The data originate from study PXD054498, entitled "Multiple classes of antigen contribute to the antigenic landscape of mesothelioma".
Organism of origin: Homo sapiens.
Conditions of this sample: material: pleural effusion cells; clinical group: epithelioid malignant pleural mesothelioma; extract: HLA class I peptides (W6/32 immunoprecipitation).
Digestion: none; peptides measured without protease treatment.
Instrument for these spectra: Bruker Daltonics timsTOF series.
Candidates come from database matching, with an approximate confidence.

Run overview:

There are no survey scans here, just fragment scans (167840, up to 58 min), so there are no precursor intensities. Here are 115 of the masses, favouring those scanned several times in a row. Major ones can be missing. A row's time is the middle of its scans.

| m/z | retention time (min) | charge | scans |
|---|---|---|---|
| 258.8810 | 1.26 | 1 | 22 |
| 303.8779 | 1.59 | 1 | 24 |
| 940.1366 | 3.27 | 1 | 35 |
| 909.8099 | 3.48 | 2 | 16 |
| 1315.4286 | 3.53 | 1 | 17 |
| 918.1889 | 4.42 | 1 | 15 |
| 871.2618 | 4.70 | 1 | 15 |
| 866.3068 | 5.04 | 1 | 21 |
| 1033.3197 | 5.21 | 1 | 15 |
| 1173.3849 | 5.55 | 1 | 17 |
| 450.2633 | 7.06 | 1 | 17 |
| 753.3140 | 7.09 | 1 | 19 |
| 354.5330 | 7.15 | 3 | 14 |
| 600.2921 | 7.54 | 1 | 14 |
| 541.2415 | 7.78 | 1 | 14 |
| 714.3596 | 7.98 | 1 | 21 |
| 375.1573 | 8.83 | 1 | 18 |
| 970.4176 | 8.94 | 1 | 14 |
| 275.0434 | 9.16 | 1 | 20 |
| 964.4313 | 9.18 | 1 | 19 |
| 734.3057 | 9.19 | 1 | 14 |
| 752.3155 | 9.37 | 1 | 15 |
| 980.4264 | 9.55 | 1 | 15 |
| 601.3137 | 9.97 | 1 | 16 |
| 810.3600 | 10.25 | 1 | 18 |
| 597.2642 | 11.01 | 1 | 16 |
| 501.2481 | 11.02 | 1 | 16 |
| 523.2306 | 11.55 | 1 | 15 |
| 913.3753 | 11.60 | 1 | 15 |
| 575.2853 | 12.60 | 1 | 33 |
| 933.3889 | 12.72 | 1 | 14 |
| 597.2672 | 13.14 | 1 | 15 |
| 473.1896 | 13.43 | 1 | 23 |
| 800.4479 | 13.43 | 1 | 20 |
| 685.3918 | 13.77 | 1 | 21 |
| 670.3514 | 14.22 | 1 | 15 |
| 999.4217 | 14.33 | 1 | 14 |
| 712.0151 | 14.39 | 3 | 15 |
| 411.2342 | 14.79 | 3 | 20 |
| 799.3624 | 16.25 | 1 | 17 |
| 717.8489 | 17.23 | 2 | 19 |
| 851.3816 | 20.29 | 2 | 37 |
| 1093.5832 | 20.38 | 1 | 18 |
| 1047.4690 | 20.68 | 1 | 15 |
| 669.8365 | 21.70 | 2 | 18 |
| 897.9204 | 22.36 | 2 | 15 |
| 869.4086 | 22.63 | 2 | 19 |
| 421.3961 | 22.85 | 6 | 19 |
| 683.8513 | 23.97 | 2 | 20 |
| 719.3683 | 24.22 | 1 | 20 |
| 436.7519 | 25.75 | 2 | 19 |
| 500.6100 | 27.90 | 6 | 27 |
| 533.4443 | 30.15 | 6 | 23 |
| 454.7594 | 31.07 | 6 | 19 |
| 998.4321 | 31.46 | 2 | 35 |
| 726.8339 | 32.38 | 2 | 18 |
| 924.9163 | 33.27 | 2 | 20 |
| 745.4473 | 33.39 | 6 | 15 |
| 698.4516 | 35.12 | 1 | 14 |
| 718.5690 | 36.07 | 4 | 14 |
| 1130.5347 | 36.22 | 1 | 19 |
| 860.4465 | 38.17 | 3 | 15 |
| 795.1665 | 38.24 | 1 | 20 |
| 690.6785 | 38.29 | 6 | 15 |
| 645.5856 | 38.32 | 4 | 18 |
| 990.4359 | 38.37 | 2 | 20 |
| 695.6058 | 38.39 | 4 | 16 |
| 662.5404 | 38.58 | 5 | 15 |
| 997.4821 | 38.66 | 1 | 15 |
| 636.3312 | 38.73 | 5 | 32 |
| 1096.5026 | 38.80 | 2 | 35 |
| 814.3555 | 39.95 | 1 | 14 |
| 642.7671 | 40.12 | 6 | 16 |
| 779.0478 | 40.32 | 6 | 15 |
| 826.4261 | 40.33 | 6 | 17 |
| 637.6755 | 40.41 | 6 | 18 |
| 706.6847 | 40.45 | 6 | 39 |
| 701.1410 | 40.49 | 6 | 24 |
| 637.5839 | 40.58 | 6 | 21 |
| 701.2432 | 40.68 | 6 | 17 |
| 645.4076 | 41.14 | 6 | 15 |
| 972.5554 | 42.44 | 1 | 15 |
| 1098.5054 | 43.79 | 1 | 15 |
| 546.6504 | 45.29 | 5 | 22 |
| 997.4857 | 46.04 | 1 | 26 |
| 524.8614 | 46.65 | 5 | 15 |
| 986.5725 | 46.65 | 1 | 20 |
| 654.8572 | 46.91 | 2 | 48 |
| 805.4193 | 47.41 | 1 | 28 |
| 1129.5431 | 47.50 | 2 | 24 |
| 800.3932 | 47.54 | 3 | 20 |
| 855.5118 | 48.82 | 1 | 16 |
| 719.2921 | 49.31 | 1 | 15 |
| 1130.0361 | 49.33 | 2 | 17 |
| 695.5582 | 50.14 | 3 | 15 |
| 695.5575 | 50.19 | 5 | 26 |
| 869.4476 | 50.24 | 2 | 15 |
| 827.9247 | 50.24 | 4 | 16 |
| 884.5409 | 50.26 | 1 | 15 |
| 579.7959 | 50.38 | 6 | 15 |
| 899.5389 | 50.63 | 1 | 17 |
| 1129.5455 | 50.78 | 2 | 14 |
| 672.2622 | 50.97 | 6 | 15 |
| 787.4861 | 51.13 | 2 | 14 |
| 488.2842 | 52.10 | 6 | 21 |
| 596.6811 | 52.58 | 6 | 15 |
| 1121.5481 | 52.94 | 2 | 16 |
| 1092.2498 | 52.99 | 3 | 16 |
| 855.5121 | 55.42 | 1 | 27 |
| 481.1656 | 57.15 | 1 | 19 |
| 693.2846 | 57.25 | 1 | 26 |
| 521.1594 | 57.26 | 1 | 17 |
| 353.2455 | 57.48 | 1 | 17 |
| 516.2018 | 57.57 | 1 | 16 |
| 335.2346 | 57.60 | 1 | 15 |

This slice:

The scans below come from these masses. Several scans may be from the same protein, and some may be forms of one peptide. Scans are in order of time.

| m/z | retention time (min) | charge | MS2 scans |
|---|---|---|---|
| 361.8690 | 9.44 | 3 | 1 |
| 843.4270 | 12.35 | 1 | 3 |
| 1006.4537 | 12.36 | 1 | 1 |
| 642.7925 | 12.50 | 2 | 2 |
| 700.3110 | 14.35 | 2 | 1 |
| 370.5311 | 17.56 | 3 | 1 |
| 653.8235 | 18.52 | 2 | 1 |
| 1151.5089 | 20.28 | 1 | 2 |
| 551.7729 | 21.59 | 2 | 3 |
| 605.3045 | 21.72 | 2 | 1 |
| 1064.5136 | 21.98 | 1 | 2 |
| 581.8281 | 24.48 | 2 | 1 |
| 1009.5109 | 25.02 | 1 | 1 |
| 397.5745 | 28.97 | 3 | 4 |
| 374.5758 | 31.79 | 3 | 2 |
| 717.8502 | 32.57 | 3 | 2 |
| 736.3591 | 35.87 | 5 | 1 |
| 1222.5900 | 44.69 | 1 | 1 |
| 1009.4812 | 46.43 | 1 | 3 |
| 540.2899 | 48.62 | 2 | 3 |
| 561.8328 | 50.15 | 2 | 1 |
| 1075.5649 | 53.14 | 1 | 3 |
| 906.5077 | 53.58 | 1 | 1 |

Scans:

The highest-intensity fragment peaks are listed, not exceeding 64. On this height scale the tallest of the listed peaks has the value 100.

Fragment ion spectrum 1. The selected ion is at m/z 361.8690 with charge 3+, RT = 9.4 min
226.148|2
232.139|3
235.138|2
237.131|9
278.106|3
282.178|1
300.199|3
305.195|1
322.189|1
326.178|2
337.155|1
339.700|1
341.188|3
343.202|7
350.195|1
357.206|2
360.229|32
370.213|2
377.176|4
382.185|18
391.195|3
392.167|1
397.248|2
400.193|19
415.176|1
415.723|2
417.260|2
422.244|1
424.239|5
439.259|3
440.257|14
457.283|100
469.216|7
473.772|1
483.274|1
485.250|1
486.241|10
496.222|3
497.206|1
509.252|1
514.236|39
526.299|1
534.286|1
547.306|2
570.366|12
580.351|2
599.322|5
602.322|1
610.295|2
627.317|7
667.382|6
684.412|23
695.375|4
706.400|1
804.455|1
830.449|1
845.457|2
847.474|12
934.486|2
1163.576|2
Match: HVYNLPKGR - very high
Assigned peaks: 457.28: y4; 514.24: b4; 360.23: y3; 684.41: y6; 400.19: b3; 382.19: b3-H2O; 440.26: y4-NH3; 570.37: y5; 847.47: y7; 486.24: a4; 237.13: b2; 343.20: y3-NH3; 627.32: b5; 667.38: y6-NH3; 424.24: y7²⁺; 599.32: a5; 377.18: internal VYN; 496.22: b4-H2O; 278.11: internal YN; 232.14: y2; 391.20: internal YNL; 610.30: b5-NH3; 415.72: y7-NH3²⁺; 226.15: internal PK; 830.45: y7-NH3; 473.77: y8²⁺; 497.21: b4-NH3

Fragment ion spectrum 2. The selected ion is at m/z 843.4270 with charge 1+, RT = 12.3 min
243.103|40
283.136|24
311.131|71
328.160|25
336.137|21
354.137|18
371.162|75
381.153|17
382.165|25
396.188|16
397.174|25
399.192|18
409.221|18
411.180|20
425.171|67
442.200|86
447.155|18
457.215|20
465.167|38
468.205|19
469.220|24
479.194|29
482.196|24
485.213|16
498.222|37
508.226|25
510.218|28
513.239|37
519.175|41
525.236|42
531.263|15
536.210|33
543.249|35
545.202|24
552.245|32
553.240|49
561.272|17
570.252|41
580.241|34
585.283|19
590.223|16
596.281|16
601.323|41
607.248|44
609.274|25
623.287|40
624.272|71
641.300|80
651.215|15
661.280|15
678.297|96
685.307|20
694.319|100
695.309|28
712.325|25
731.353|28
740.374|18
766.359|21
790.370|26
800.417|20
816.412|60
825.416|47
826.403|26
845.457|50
Match: NQQAGAAAL - very high
Assigned peaks: 694.32: b8-H2O; 442.20: b4; 641.30: b7; 371.16: b3; 624.27: b7-NH3; 425.17: b4-NH3; 553.24: b6-NH3; 825.42: prec-H2O; 570.25: b6; 601.32: y7; 243.10: b2; 623.29: b7-H2O; 552.25: b6-H2O; 695.31: b8-NH3; 826.40: prec-NH3; 328.16: internal QQA; 712.33: b8; 482.20: b5-NH3

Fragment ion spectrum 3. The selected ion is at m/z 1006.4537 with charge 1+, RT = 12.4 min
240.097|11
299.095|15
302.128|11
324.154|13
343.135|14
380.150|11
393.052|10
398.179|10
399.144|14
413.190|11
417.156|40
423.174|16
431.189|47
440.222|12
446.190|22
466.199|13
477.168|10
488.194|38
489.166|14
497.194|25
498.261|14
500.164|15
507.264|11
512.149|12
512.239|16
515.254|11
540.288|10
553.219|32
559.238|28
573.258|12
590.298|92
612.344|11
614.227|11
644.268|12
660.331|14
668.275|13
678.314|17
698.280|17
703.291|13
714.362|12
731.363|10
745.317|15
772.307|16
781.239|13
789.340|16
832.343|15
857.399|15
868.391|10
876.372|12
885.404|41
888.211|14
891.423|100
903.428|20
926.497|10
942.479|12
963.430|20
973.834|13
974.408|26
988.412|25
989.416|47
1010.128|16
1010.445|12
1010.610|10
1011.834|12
Match: DATEAAWSR - very high
Assigned peaks: 891.42: y8; 590.30: y5; 989.42: prec-NH3; 417.16: b4; 488.19: b5; 559.24: b6; 832.34: b8; 745.32: b7; 399.14: b4-H2O; 302.13: internal ATE

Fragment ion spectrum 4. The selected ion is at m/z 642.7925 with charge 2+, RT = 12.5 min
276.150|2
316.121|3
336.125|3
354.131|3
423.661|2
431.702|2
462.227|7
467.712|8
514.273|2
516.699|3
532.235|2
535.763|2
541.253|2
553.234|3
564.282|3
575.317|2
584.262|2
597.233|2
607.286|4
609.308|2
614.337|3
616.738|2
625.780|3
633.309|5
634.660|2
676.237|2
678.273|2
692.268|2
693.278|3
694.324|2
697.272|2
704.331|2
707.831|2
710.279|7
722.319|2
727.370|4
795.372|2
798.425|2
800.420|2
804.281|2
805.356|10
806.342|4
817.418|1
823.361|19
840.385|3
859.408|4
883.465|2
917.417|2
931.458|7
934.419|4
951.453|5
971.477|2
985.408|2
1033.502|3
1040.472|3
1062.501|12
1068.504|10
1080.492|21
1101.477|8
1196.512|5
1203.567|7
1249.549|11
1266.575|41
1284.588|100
Match: ESHNQNLKEW - very high
Assigned peaks: 1284.59: prec; 1080.49: b9; 823.36: b7; 1062.50: b9-H2O; 1068.50: y8; 805.36: b7-H2O; 467.71: b8-NH3²⁺; 931.46: y7; 710.28: b6; 462.23: y3; 951.45: b8; 934.42: b8-NH3; 806.34: b7-NH3; 316.12: y2-H2O; 354.13: b3; 336.13: b3-H2O; 532.24: b9-NH3²⁺; 795.37: a7; 575.32: y4; 692.27: b6-H2O; 817.42: y6

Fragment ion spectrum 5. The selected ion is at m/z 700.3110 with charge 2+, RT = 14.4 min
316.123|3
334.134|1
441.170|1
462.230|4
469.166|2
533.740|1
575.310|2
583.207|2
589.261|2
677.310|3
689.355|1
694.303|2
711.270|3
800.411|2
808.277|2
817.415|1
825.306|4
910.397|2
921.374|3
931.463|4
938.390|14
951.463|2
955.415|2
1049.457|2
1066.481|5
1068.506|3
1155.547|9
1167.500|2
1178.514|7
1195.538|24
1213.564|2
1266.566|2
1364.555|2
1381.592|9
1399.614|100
Compared with scan 4, the neutral mass is about 115.04 Da heavier. Recurring here: that scan's y3, y4, y6, y7 and y8. Shifted by that mass: scan 4's b3 to 469.17 (b4 here), b6 to 825.31 (b7 here), b7 to 938.39 (b8 here), b8 to 1066.48 (b9 here), b9 to 1195.54 (b10 here).
Match: DESHNQNLKEW - very high
Assigned peaks: 1399.61: prec; 1195.54: b10; 938.39: b8; 1155.55: y9; 1178.51: b10-NH3; 1066.48: b9; 825.31: b7; 462.23: y3; 931.46: y7; 316.12: y2-H2O; 1068.51: y8; 921.37: b8-NH3; 711.27: b6; 583.21: b5; 469.17: b4; 808.28: b7-NH3; 589.26: b10-H2O²⁺; 1266.57: y10-H2O; 910.40: a8; 575.31: y4; 1049.46: b9-NH3; 817.42: y6; 689.36: y5; 441.17: a4; 334.13: y2; 533.74: b9²⁺

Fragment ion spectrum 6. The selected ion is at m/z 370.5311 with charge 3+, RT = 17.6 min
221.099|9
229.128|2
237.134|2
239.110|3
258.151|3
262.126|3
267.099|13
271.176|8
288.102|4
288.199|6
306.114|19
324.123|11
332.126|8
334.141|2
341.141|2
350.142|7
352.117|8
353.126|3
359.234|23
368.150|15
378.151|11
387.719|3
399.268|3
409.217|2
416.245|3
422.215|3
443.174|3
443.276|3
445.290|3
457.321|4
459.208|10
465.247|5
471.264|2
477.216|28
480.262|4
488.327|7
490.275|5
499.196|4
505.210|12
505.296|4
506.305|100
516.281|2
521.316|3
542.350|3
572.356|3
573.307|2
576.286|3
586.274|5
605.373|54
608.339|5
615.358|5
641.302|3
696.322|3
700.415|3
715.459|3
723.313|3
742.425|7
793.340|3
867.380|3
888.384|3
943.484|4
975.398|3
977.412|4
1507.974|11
Match: HTEHVFALR - very high
Assigned peaks: 506.31: y4; 605.37: y5; 477.22: a4; 359.23: y3; 368.15: b3; 505.21: b4; 221.10: b2-H2O; 271.18: y2-NH3; 742.43: y6; 350.14: b3-H2O; 288.20: y2; 586.27: b5-H2O; 239.11: b2; 237.13: internal HV

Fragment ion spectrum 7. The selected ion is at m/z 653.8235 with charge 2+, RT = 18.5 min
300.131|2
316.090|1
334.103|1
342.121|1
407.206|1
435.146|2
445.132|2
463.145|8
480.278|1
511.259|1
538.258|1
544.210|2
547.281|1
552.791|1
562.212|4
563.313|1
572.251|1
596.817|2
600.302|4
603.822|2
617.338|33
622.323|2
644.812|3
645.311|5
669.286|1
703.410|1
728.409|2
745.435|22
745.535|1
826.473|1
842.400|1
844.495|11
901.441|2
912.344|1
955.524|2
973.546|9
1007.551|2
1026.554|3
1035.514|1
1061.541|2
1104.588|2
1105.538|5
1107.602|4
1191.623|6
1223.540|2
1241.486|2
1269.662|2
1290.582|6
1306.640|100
Match: DSMEVKPIMTR - very high
Assigned peaks: 1306.64: prec; 617.34: y5; 745.44: y6; 844.50: y7; 973.55: y8; 463.15: b4; 1191.62: y10; 645.31: prec-NH3²⁺; 562.21: b5; 600.30: y5-NH3; 644.81: prec-H2O²⁺; 445.13: b4-H2O; 728.41: y6-NH3; 955.52: y8-H2O; 435.15: a4; 1104.59: y9; 544.21: b5-H2O; 316.09: b3-H2O; 552.79: y9²⁺; 826.47: y7-H2O; 407.21: y3; 334.10: b3

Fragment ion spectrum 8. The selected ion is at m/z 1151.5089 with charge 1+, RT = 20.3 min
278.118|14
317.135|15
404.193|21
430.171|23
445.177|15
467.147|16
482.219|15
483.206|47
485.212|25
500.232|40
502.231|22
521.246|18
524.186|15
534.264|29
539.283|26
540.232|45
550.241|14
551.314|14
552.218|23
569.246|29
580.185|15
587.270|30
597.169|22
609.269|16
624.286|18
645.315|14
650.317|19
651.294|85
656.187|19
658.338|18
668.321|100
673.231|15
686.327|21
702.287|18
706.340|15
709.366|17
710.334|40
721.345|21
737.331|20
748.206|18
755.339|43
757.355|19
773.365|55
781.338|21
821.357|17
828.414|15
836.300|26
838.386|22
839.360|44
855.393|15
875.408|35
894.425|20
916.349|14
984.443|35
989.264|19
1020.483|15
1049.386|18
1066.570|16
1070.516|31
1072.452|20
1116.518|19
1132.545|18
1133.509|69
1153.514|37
Match: QEIESVSTQM - very high
Assigned peaks: 668.32: b6-H2O; 1133.51: prec-H2O; 773.37: b7; 755.34: b7-H2O; 500.23: b4; 984.44: b9-H2O; 587.27: b5; 569.25: b5-H2O; 781.34: y7; 686.33: b6; 894.43: y8; 658.34: a6; 278.12: y2

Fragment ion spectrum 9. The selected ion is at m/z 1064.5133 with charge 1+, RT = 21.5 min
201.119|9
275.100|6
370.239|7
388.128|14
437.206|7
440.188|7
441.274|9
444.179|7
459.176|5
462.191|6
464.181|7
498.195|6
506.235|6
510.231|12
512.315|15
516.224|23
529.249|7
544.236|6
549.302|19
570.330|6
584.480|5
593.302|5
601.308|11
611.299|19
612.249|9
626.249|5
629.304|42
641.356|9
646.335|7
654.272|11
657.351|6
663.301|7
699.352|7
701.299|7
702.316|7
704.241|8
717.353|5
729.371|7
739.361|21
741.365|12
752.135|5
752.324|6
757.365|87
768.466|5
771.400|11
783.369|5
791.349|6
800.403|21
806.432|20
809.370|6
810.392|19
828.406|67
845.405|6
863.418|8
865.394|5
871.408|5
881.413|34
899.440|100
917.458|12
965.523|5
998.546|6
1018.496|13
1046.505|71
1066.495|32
Match: EEEKLQAAF - very high
Assigned peaks: 899.44: b8; 757.37: b6; 1046.51: prec-H2O; 828.41: b7; 629.30: b5; 881.41: b8-H2O; 516.22: b4; 739.36: b6-H2O; 800.40: a7; 806.43: y7; 810.39: b7-H2O; 549.30: y5; 611.30: b5-H2O; 388.13: b3; 917.46: y8-H2O; 601.31: a5; 441.27: internal KLQA; 729.37: a6; 370.24: internal KLQ

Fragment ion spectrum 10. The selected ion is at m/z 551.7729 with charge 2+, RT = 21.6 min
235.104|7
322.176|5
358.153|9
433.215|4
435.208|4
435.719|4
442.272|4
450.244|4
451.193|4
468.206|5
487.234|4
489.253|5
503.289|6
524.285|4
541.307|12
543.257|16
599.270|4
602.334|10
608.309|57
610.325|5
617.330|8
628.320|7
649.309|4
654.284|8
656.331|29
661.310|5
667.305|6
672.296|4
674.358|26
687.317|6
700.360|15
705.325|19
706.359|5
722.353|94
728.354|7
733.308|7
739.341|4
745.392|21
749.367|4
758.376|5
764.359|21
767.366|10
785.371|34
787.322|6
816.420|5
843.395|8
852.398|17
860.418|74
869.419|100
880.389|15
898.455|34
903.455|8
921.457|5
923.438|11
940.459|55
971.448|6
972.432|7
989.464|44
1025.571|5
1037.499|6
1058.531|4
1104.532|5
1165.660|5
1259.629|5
Match: IEDAGNKGIW - very high
Assigned peaks: 860.42: y8; 989.46: y9; 785.37: b8; 898.46: b9; 674.36: y6; 745.39: y7; 543.26: prec-NH3²⁺; 700.36: a7; 767.37: b8-H2O; 358.15: b3; 843.40: y8-NH3; 617.33: y5; 972.43: y9-NH3; 728.35: b7; 971.45: y9-H2O; 503.29: y4; 468.21: b5-H2O

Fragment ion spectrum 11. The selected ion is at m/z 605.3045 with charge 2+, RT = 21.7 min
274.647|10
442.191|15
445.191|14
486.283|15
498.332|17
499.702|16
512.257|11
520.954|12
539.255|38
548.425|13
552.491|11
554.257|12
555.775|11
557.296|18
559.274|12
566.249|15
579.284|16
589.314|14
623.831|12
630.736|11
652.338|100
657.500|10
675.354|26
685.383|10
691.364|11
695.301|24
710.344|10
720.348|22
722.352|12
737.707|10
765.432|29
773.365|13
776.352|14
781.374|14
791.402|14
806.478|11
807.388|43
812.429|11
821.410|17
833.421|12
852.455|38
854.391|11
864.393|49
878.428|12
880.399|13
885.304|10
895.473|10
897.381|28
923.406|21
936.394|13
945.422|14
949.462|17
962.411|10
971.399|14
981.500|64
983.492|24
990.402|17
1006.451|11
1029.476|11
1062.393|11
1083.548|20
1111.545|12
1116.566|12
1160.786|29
Match: VEESILSRNY - very high
Assigned peaks: 652.34: y5; 981.50: y8; 539.26: y4; 852.46: y7; 765.43: y6; 445.19: b4; 555.78: y9²⁺

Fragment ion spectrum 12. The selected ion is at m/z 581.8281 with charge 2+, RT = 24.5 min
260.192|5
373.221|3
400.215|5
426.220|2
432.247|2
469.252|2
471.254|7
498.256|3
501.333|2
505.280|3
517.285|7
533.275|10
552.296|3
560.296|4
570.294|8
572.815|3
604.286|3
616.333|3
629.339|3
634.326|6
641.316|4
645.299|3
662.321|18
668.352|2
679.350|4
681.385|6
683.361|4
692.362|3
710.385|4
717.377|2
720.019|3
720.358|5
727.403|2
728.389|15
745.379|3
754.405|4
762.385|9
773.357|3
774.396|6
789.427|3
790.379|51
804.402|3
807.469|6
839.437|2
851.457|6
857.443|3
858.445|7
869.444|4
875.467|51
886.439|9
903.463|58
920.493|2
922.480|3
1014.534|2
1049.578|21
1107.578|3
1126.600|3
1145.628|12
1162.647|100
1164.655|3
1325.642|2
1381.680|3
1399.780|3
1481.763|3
Match: TRFQEQLKL - moderate
Assigned peaks: 1162.65: prec; 903.46: b7; 875.47: a7; 790.38: b6; 662.32: b5; 533.28: b4; 762.39: a6; 886.44: b7-NH3; 634.33: a5; 260.19: y2; 572.82: prec-H2O²⁺; 645.30: b5-NH3; 773.36: b6-NH3; 505.28: a4; 501.33: y4; 1014.53: b8-NH3

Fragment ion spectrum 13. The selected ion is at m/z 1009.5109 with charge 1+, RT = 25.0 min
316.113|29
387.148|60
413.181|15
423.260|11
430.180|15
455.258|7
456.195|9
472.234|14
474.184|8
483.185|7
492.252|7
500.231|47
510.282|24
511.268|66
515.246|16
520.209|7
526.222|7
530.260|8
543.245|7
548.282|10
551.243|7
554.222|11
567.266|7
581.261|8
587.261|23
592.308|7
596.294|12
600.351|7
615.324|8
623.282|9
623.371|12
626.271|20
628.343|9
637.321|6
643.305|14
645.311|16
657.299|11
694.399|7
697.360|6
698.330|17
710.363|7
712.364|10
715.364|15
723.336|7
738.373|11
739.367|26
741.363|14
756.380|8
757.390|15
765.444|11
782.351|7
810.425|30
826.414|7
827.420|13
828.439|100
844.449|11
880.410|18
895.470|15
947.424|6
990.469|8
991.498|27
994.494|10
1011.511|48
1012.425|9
Match: DEAAISKLY - very high
Assigned peaks: 828.44: b8; 387.15: b4; 500.23: b5; 810.43: b8-H2O; 316.11: b3; 991.50: prec-H2O; 510.28: y4; 587.26: b6; 698.33: b7-NH3; 715.36: b7; 472.23: a5; 623.37: y5; 765.44: y7; 423.26: y3; 694.40: y6

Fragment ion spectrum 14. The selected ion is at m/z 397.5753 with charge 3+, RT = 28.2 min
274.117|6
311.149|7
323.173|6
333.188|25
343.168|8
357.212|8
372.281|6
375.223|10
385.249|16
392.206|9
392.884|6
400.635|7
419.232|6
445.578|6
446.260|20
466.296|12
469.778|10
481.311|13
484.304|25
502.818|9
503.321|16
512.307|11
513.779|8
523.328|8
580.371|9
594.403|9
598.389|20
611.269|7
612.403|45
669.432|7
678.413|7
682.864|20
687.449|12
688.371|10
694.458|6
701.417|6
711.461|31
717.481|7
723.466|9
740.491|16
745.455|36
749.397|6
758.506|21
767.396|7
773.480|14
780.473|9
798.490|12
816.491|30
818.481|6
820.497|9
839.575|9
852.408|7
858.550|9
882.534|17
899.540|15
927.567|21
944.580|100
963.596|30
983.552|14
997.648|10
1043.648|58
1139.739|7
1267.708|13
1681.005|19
Match: FVKEKLLKW - high
Assigned peaks: 944.58: y7; 1043.65: y8; 745.46: b6; 816.49: y6; 333.19: y2; 484.30: internal EKLL; 927.57: y7-NH3; 687.45: y5; 798.49: y6-H2O; 858.55: b7; 357.21: internal VKE

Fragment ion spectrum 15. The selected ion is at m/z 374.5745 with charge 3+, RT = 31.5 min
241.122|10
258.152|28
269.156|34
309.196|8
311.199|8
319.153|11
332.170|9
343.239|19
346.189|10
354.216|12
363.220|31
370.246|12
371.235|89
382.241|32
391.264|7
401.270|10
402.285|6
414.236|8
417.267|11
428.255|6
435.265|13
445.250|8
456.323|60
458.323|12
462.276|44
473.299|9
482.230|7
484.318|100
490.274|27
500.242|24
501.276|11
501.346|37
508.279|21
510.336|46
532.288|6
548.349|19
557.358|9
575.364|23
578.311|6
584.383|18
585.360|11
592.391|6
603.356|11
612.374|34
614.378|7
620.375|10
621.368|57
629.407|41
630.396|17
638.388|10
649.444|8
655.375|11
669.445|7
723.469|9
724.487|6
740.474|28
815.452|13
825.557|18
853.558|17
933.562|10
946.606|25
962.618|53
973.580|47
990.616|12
Match: TRILQKLHL - very high
Assigned peaks: 484.32: b4; 371.24: b3; 456.32: a4; 621.37: y5-NH3; 962.62: a8; 973.58: b8-NH3; 510.34: y4; 269.16: y2; 612.37: b5; 382.24: y3; 740.47: b6; 258.15: b2; 343.24: a3; 825.56: a7; 584.38: a5; 853.56: b7; 354.22: b3-NH3; 990.62: b8; 370.25: internal LQK; 638.39: y5; 241.12: b2-NH3

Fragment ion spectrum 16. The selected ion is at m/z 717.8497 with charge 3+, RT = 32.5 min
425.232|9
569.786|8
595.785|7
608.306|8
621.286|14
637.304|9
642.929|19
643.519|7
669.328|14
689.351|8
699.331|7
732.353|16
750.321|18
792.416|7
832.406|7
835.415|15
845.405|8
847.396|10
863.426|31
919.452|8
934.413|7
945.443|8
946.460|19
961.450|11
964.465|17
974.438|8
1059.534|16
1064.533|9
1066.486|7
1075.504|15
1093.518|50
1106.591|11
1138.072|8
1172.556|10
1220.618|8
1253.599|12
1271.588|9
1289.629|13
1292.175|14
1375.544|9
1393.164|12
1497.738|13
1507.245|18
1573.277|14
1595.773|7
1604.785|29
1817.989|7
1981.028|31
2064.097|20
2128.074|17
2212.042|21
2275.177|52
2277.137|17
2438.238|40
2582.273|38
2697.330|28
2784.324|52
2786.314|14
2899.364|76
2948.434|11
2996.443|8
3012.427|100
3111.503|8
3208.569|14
Match: no reliable match

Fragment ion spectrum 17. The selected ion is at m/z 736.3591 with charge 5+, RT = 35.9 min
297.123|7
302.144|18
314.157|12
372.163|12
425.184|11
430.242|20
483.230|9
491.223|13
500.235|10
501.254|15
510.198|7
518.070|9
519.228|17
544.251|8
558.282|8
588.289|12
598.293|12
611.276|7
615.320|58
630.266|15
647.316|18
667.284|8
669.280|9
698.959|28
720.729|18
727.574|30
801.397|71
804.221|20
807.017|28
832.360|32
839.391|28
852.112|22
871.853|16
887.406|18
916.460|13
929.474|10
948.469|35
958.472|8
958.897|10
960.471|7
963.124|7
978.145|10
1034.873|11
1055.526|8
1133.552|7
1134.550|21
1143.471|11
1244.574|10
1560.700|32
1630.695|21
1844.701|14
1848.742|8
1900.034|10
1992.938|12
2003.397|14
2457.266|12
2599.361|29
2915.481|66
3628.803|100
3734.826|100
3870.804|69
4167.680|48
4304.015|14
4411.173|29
Match: no confident match

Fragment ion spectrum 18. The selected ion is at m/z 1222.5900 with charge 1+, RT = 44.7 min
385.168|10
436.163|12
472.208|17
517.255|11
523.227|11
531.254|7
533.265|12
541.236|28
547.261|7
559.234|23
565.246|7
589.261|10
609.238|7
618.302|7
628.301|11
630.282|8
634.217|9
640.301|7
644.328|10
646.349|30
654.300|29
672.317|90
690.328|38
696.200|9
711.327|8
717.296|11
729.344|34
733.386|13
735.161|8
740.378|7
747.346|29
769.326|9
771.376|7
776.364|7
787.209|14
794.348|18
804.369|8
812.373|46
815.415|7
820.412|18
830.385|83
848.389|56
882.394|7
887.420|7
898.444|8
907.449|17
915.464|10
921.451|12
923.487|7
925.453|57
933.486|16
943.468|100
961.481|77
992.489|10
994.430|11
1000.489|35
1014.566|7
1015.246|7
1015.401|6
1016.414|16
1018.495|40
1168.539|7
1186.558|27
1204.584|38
Match: ETATSSLGTLGW - very high
Assigned peaks: 943.47: b10-H2O; 672.32: b7-H2O; 830.39: b9-H2O; 961.48: b10; 848.39: b9; 1018.50: b11; 1204.58: prec-H2O; 690.33: b7; 1000.49: b11-H2O; 729.34: b8-H2O; 646.35: y6; 747.35: b8; 559.23: b6-H2O; 820.41: y8; 933.49: a10; 733.39: y7; 533.27: y5; 921.45: y9; 992.49: y10

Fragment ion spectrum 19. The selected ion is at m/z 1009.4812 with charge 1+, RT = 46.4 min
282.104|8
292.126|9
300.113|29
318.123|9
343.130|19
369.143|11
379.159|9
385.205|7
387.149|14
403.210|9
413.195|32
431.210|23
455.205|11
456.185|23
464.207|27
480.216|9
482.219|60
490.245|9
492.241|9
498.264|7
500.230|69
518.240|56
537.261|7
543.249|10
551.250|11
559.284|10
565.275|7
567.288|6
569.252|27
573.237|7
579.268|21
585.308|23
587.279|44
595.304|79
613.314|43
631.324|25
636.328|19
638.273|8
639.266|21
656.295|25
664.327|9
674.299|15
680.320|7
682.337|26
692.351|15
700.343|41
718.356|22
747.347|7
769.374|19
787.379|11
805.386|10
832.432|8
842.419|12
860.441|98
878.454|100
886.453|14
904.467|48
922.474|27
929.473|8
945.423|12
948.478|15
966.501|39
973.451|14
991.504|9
Match: DTTLSLSSW - very high
Assigned peaks: 500.23: b5-H2O; 518.24: b5; 613.31: b6-H2O; 700.34: b7-H2O; 413.20: b4-H2O; 631.32: b6; 431.21: b4; 718.36: b7; 579.27: y5; 692.35: y6; 787.38: b8-H2O; 805.39: b8; 318.12: b3; 403.21: a4; 490.25: a5; 292.13: y2; 379.16: y3; 492.24: y4

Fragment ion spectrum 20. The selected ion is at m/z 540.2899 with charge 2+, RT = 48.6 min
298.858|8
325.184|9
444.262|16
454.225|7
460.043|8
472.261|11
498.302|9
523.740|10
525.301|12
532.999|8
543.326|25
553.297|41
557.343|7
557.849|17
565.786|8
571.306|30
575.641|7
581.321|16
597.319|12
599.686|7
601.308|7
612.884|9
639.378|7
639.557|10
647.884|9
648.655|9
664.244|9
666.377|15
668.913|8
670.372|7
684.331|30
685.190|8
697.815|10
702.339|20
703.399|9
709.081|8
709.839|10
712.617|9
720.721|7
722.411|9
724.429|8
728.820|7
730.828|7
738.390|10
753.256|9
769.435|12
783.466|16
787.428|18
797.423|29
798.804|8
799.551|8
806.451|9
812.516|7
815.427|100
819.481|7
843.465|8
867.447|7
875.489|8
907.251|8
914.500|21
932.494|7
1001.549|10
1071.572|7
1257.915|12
Match: EELKAMLVF - very high
Assigned peaks: 815.43: b7; 553.30: b5-H2O; 571.31: b5; 684.33: b6-H2O; 797.42: b7-H2O; 914.50: b8; 702.34: b6; 787.43: a7; 444.26: internal LKAM; 932.49: y8-H2O

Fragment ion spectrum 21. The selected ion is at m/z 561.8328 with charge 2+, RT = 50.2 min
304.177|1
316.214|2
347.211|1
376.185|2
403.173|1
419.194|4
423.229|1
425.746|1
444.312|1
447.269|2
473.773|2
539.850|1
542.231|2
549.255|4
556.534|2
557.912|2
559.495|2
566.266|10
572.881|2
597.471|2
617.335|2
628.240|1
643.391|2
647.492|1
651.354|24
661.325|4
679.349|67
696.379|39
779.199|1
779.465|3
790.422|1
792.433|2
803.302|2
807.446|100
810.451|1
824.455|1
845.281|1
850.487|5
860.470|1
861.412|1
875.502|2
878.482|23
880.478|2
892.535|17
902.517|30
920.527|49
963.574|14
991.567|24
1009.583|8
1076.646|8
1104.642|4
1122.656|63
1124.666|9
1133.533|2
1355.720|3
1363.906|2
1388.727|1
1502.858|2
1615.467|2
Match: FRDFLKIAL - very high
Assigned peaks: 807.45: b6; 679.35: b5; 1122.66: prec; 920.53: b7; 902.52: b7-H2O; 991.57: b8; 651.35: a5; 892.54: a7; 963.57: a8; 566.27: b4; 419.19: b3; 549.26: b4-NH3; 661.33: b5-H2O; 316.21: y3; 376.19: internal DFL; 444.31: y4; 790.42: b6-NH3; 304.18: b2

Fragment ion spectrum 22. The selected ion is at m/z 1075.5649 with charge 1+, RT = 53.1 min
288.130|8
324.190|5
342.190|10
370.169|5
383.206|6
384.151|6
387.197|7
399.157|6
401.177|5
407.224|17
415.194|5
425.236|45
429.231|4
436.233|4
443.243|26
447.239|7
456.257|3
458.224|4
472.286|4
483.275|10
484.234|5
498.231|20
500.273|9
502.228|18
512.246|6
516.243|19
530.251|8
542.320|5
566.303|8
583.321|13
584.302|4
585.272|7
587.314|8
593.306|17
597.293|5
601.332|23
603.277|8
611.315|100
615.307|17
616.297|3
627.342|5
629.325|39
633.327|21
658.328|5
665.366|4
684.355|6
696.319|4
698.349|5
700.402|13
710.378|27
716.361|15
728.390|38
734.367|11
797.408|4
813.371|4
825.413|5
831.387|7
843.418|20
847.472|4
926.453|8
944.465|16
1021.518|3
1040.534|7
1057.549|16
Match: EVITWVDTI - very high
Assigned peaks: 611.32: b5-H2O; 425.24: b4-H2O; 629.33: b5; 728.39: b6; 710.38: b6-H2O; 443.24: b4; 601.33: a5; 633.33: y5; 843.42: b7; 502.23: internal TWVD; 615.31: y5-H2O; 944.47: b8; 1057.55: prec-H2O; 716.36: y6-H2O; 700.40: a6; 734.37: y6; 342.19: b3; 926.45: b8-H2O; 288.13: internal TW; 387.20: internal TWV; 447.24: y4; 825.41: b7-H2O; 401.18: internal WVD; 429.23: y4-H2O

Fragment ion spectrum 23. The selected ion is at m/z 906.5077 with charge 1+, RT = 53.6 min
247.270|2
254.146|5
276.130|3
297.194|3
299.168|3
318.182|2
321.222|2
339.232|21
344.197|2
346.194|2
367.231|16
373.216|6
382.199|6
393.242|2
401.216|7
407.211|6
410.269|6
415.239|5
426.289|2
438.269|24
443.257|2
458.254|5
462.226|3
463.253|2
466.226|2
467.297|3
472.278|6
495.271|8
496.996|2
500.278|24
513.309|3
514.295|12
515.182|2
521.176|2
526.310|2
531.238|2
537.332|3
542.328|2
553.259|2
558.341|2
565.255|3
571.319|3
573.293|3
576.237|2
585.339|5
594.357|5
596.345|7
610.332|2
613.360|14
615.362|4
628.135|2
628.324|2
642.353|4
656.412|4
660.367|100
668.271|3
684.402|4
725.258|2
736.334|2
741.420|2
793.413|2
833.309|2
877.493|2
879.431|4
Match: FVPVGIAGF - very high
Assigned peaks: 660.37: y7; 500.28: b5; 438.27: internal PVGIA; 367.23: internal PVGI; 613.36: b6; 407.21: y4; 254.15: internal PVG; 656.41: a7; 684.40: b7; 299.17: internal GIAG; 276.13: y3-H2O; 344.20: b3; 741.42: b8; 443.26: b4

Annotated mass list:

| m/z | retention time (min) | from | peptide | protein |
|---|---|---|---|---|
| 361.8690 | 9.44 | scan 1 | HVYNLPKGR | TMEM209 |
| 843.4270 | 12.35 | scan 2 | NQQAGAAAL | ANAPC4 |
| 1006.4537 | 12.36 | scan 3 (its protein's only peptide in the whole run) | DATEAAWSR | IER5 (rests on one peptide) |
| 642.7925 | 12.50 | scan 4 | ESHNQNLKEW | STK10 |
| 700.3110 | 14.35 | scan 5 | DESHNQNLKEW | STK10 |
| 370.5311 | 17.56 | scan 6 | HTEHVFALR | ITGB5 |
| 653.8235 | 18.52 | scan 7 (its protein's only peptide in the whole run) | DSMEVKPIMTR | SUDS3 (rests on one peptide) |
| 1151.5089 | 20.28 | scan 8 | QEIESVSTQM | TMEM209 |
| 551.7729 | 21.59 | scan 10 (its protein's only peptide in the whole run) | IEDAGNKGIW | POLR3F (rests on one peptide) |
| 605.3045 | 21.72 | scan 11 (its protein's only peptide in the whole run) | VEESILSRNY | CCDC69 (rests on one peptide) |
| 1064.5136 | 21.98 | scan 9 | EEEKLQAAF | COMMD10 |
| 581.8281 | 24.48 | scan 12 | TRFQEQLKL (uncertain) | STK10, if the peptide is right |
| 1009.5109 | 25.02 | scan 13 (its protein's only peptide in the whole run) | DEAAISKLY | RRP12 (rests on one peptide) |
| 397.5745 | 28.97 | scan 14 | FVKEKLLKW | PIEZO1 |
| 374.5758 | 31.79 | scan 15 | TRILQKLHL | COMMD10 |
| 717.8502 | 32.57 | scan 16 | unknown | - |
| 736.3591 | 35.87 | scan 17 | unknown | - |
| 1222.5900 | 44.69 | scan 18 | ETATSSLGTLGW | PRCP |
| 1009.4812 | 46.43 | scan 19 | DTTLSLSSW | PIEZO1 (or a close relative) |
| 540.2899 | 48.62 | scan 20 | EELKAMLVF | PRCP |
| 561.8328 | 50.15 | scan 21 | FRDFLKIAL | STK10 |
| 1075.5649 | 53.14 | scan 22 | EVITWVDTI | ITGB5 |
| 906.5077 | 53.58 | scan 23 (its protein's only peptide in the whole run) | FVPVGIAGF | HIGD1A (rests on one peptide) |

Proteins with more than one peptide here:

- Scans 1 and 8: 2 peptides of Transmembrane protein 209 (TMEM209, Q96SK2). These scans cover residues 353-362 and 513-521 of its 561 residues.
- Scans 4, 5 and 21: 3 peptides of Serine/threonine-protein kinase 10 (STK10, O94804). These scans cover residues 267-275 and 903-913 of its 968 residues. Scan 12 may belong here too.
- Scans 6 and 22: 2 peptides of Integrin beta-5 (ITGB5, P18084). These scans cover residues 437-445 and 664-672 of its 799 residues.
- Scans 9 and 15: 2 peptides of COMM domain-containing protein 10 (COMMD10, Q9Y6G5). These scans cover residues 35-43 and 53-61 of its 202 residues.
- Scans 14 and 19: 2 peptides of Piezo-type mechanosensitive ion channel component 1 (PIEZO1, Q92508). These scans cover residues 533-541 and 2128-2136 of its 2521 residues. 1 of the peptides could also come from a close relative.
- Scans 18 and 20: 2 peptides of Lysosomal Pro-X carboxypeptidase (PRCP, P42785). These scans cover residues 111-119 and 348-359 of its 496 residues.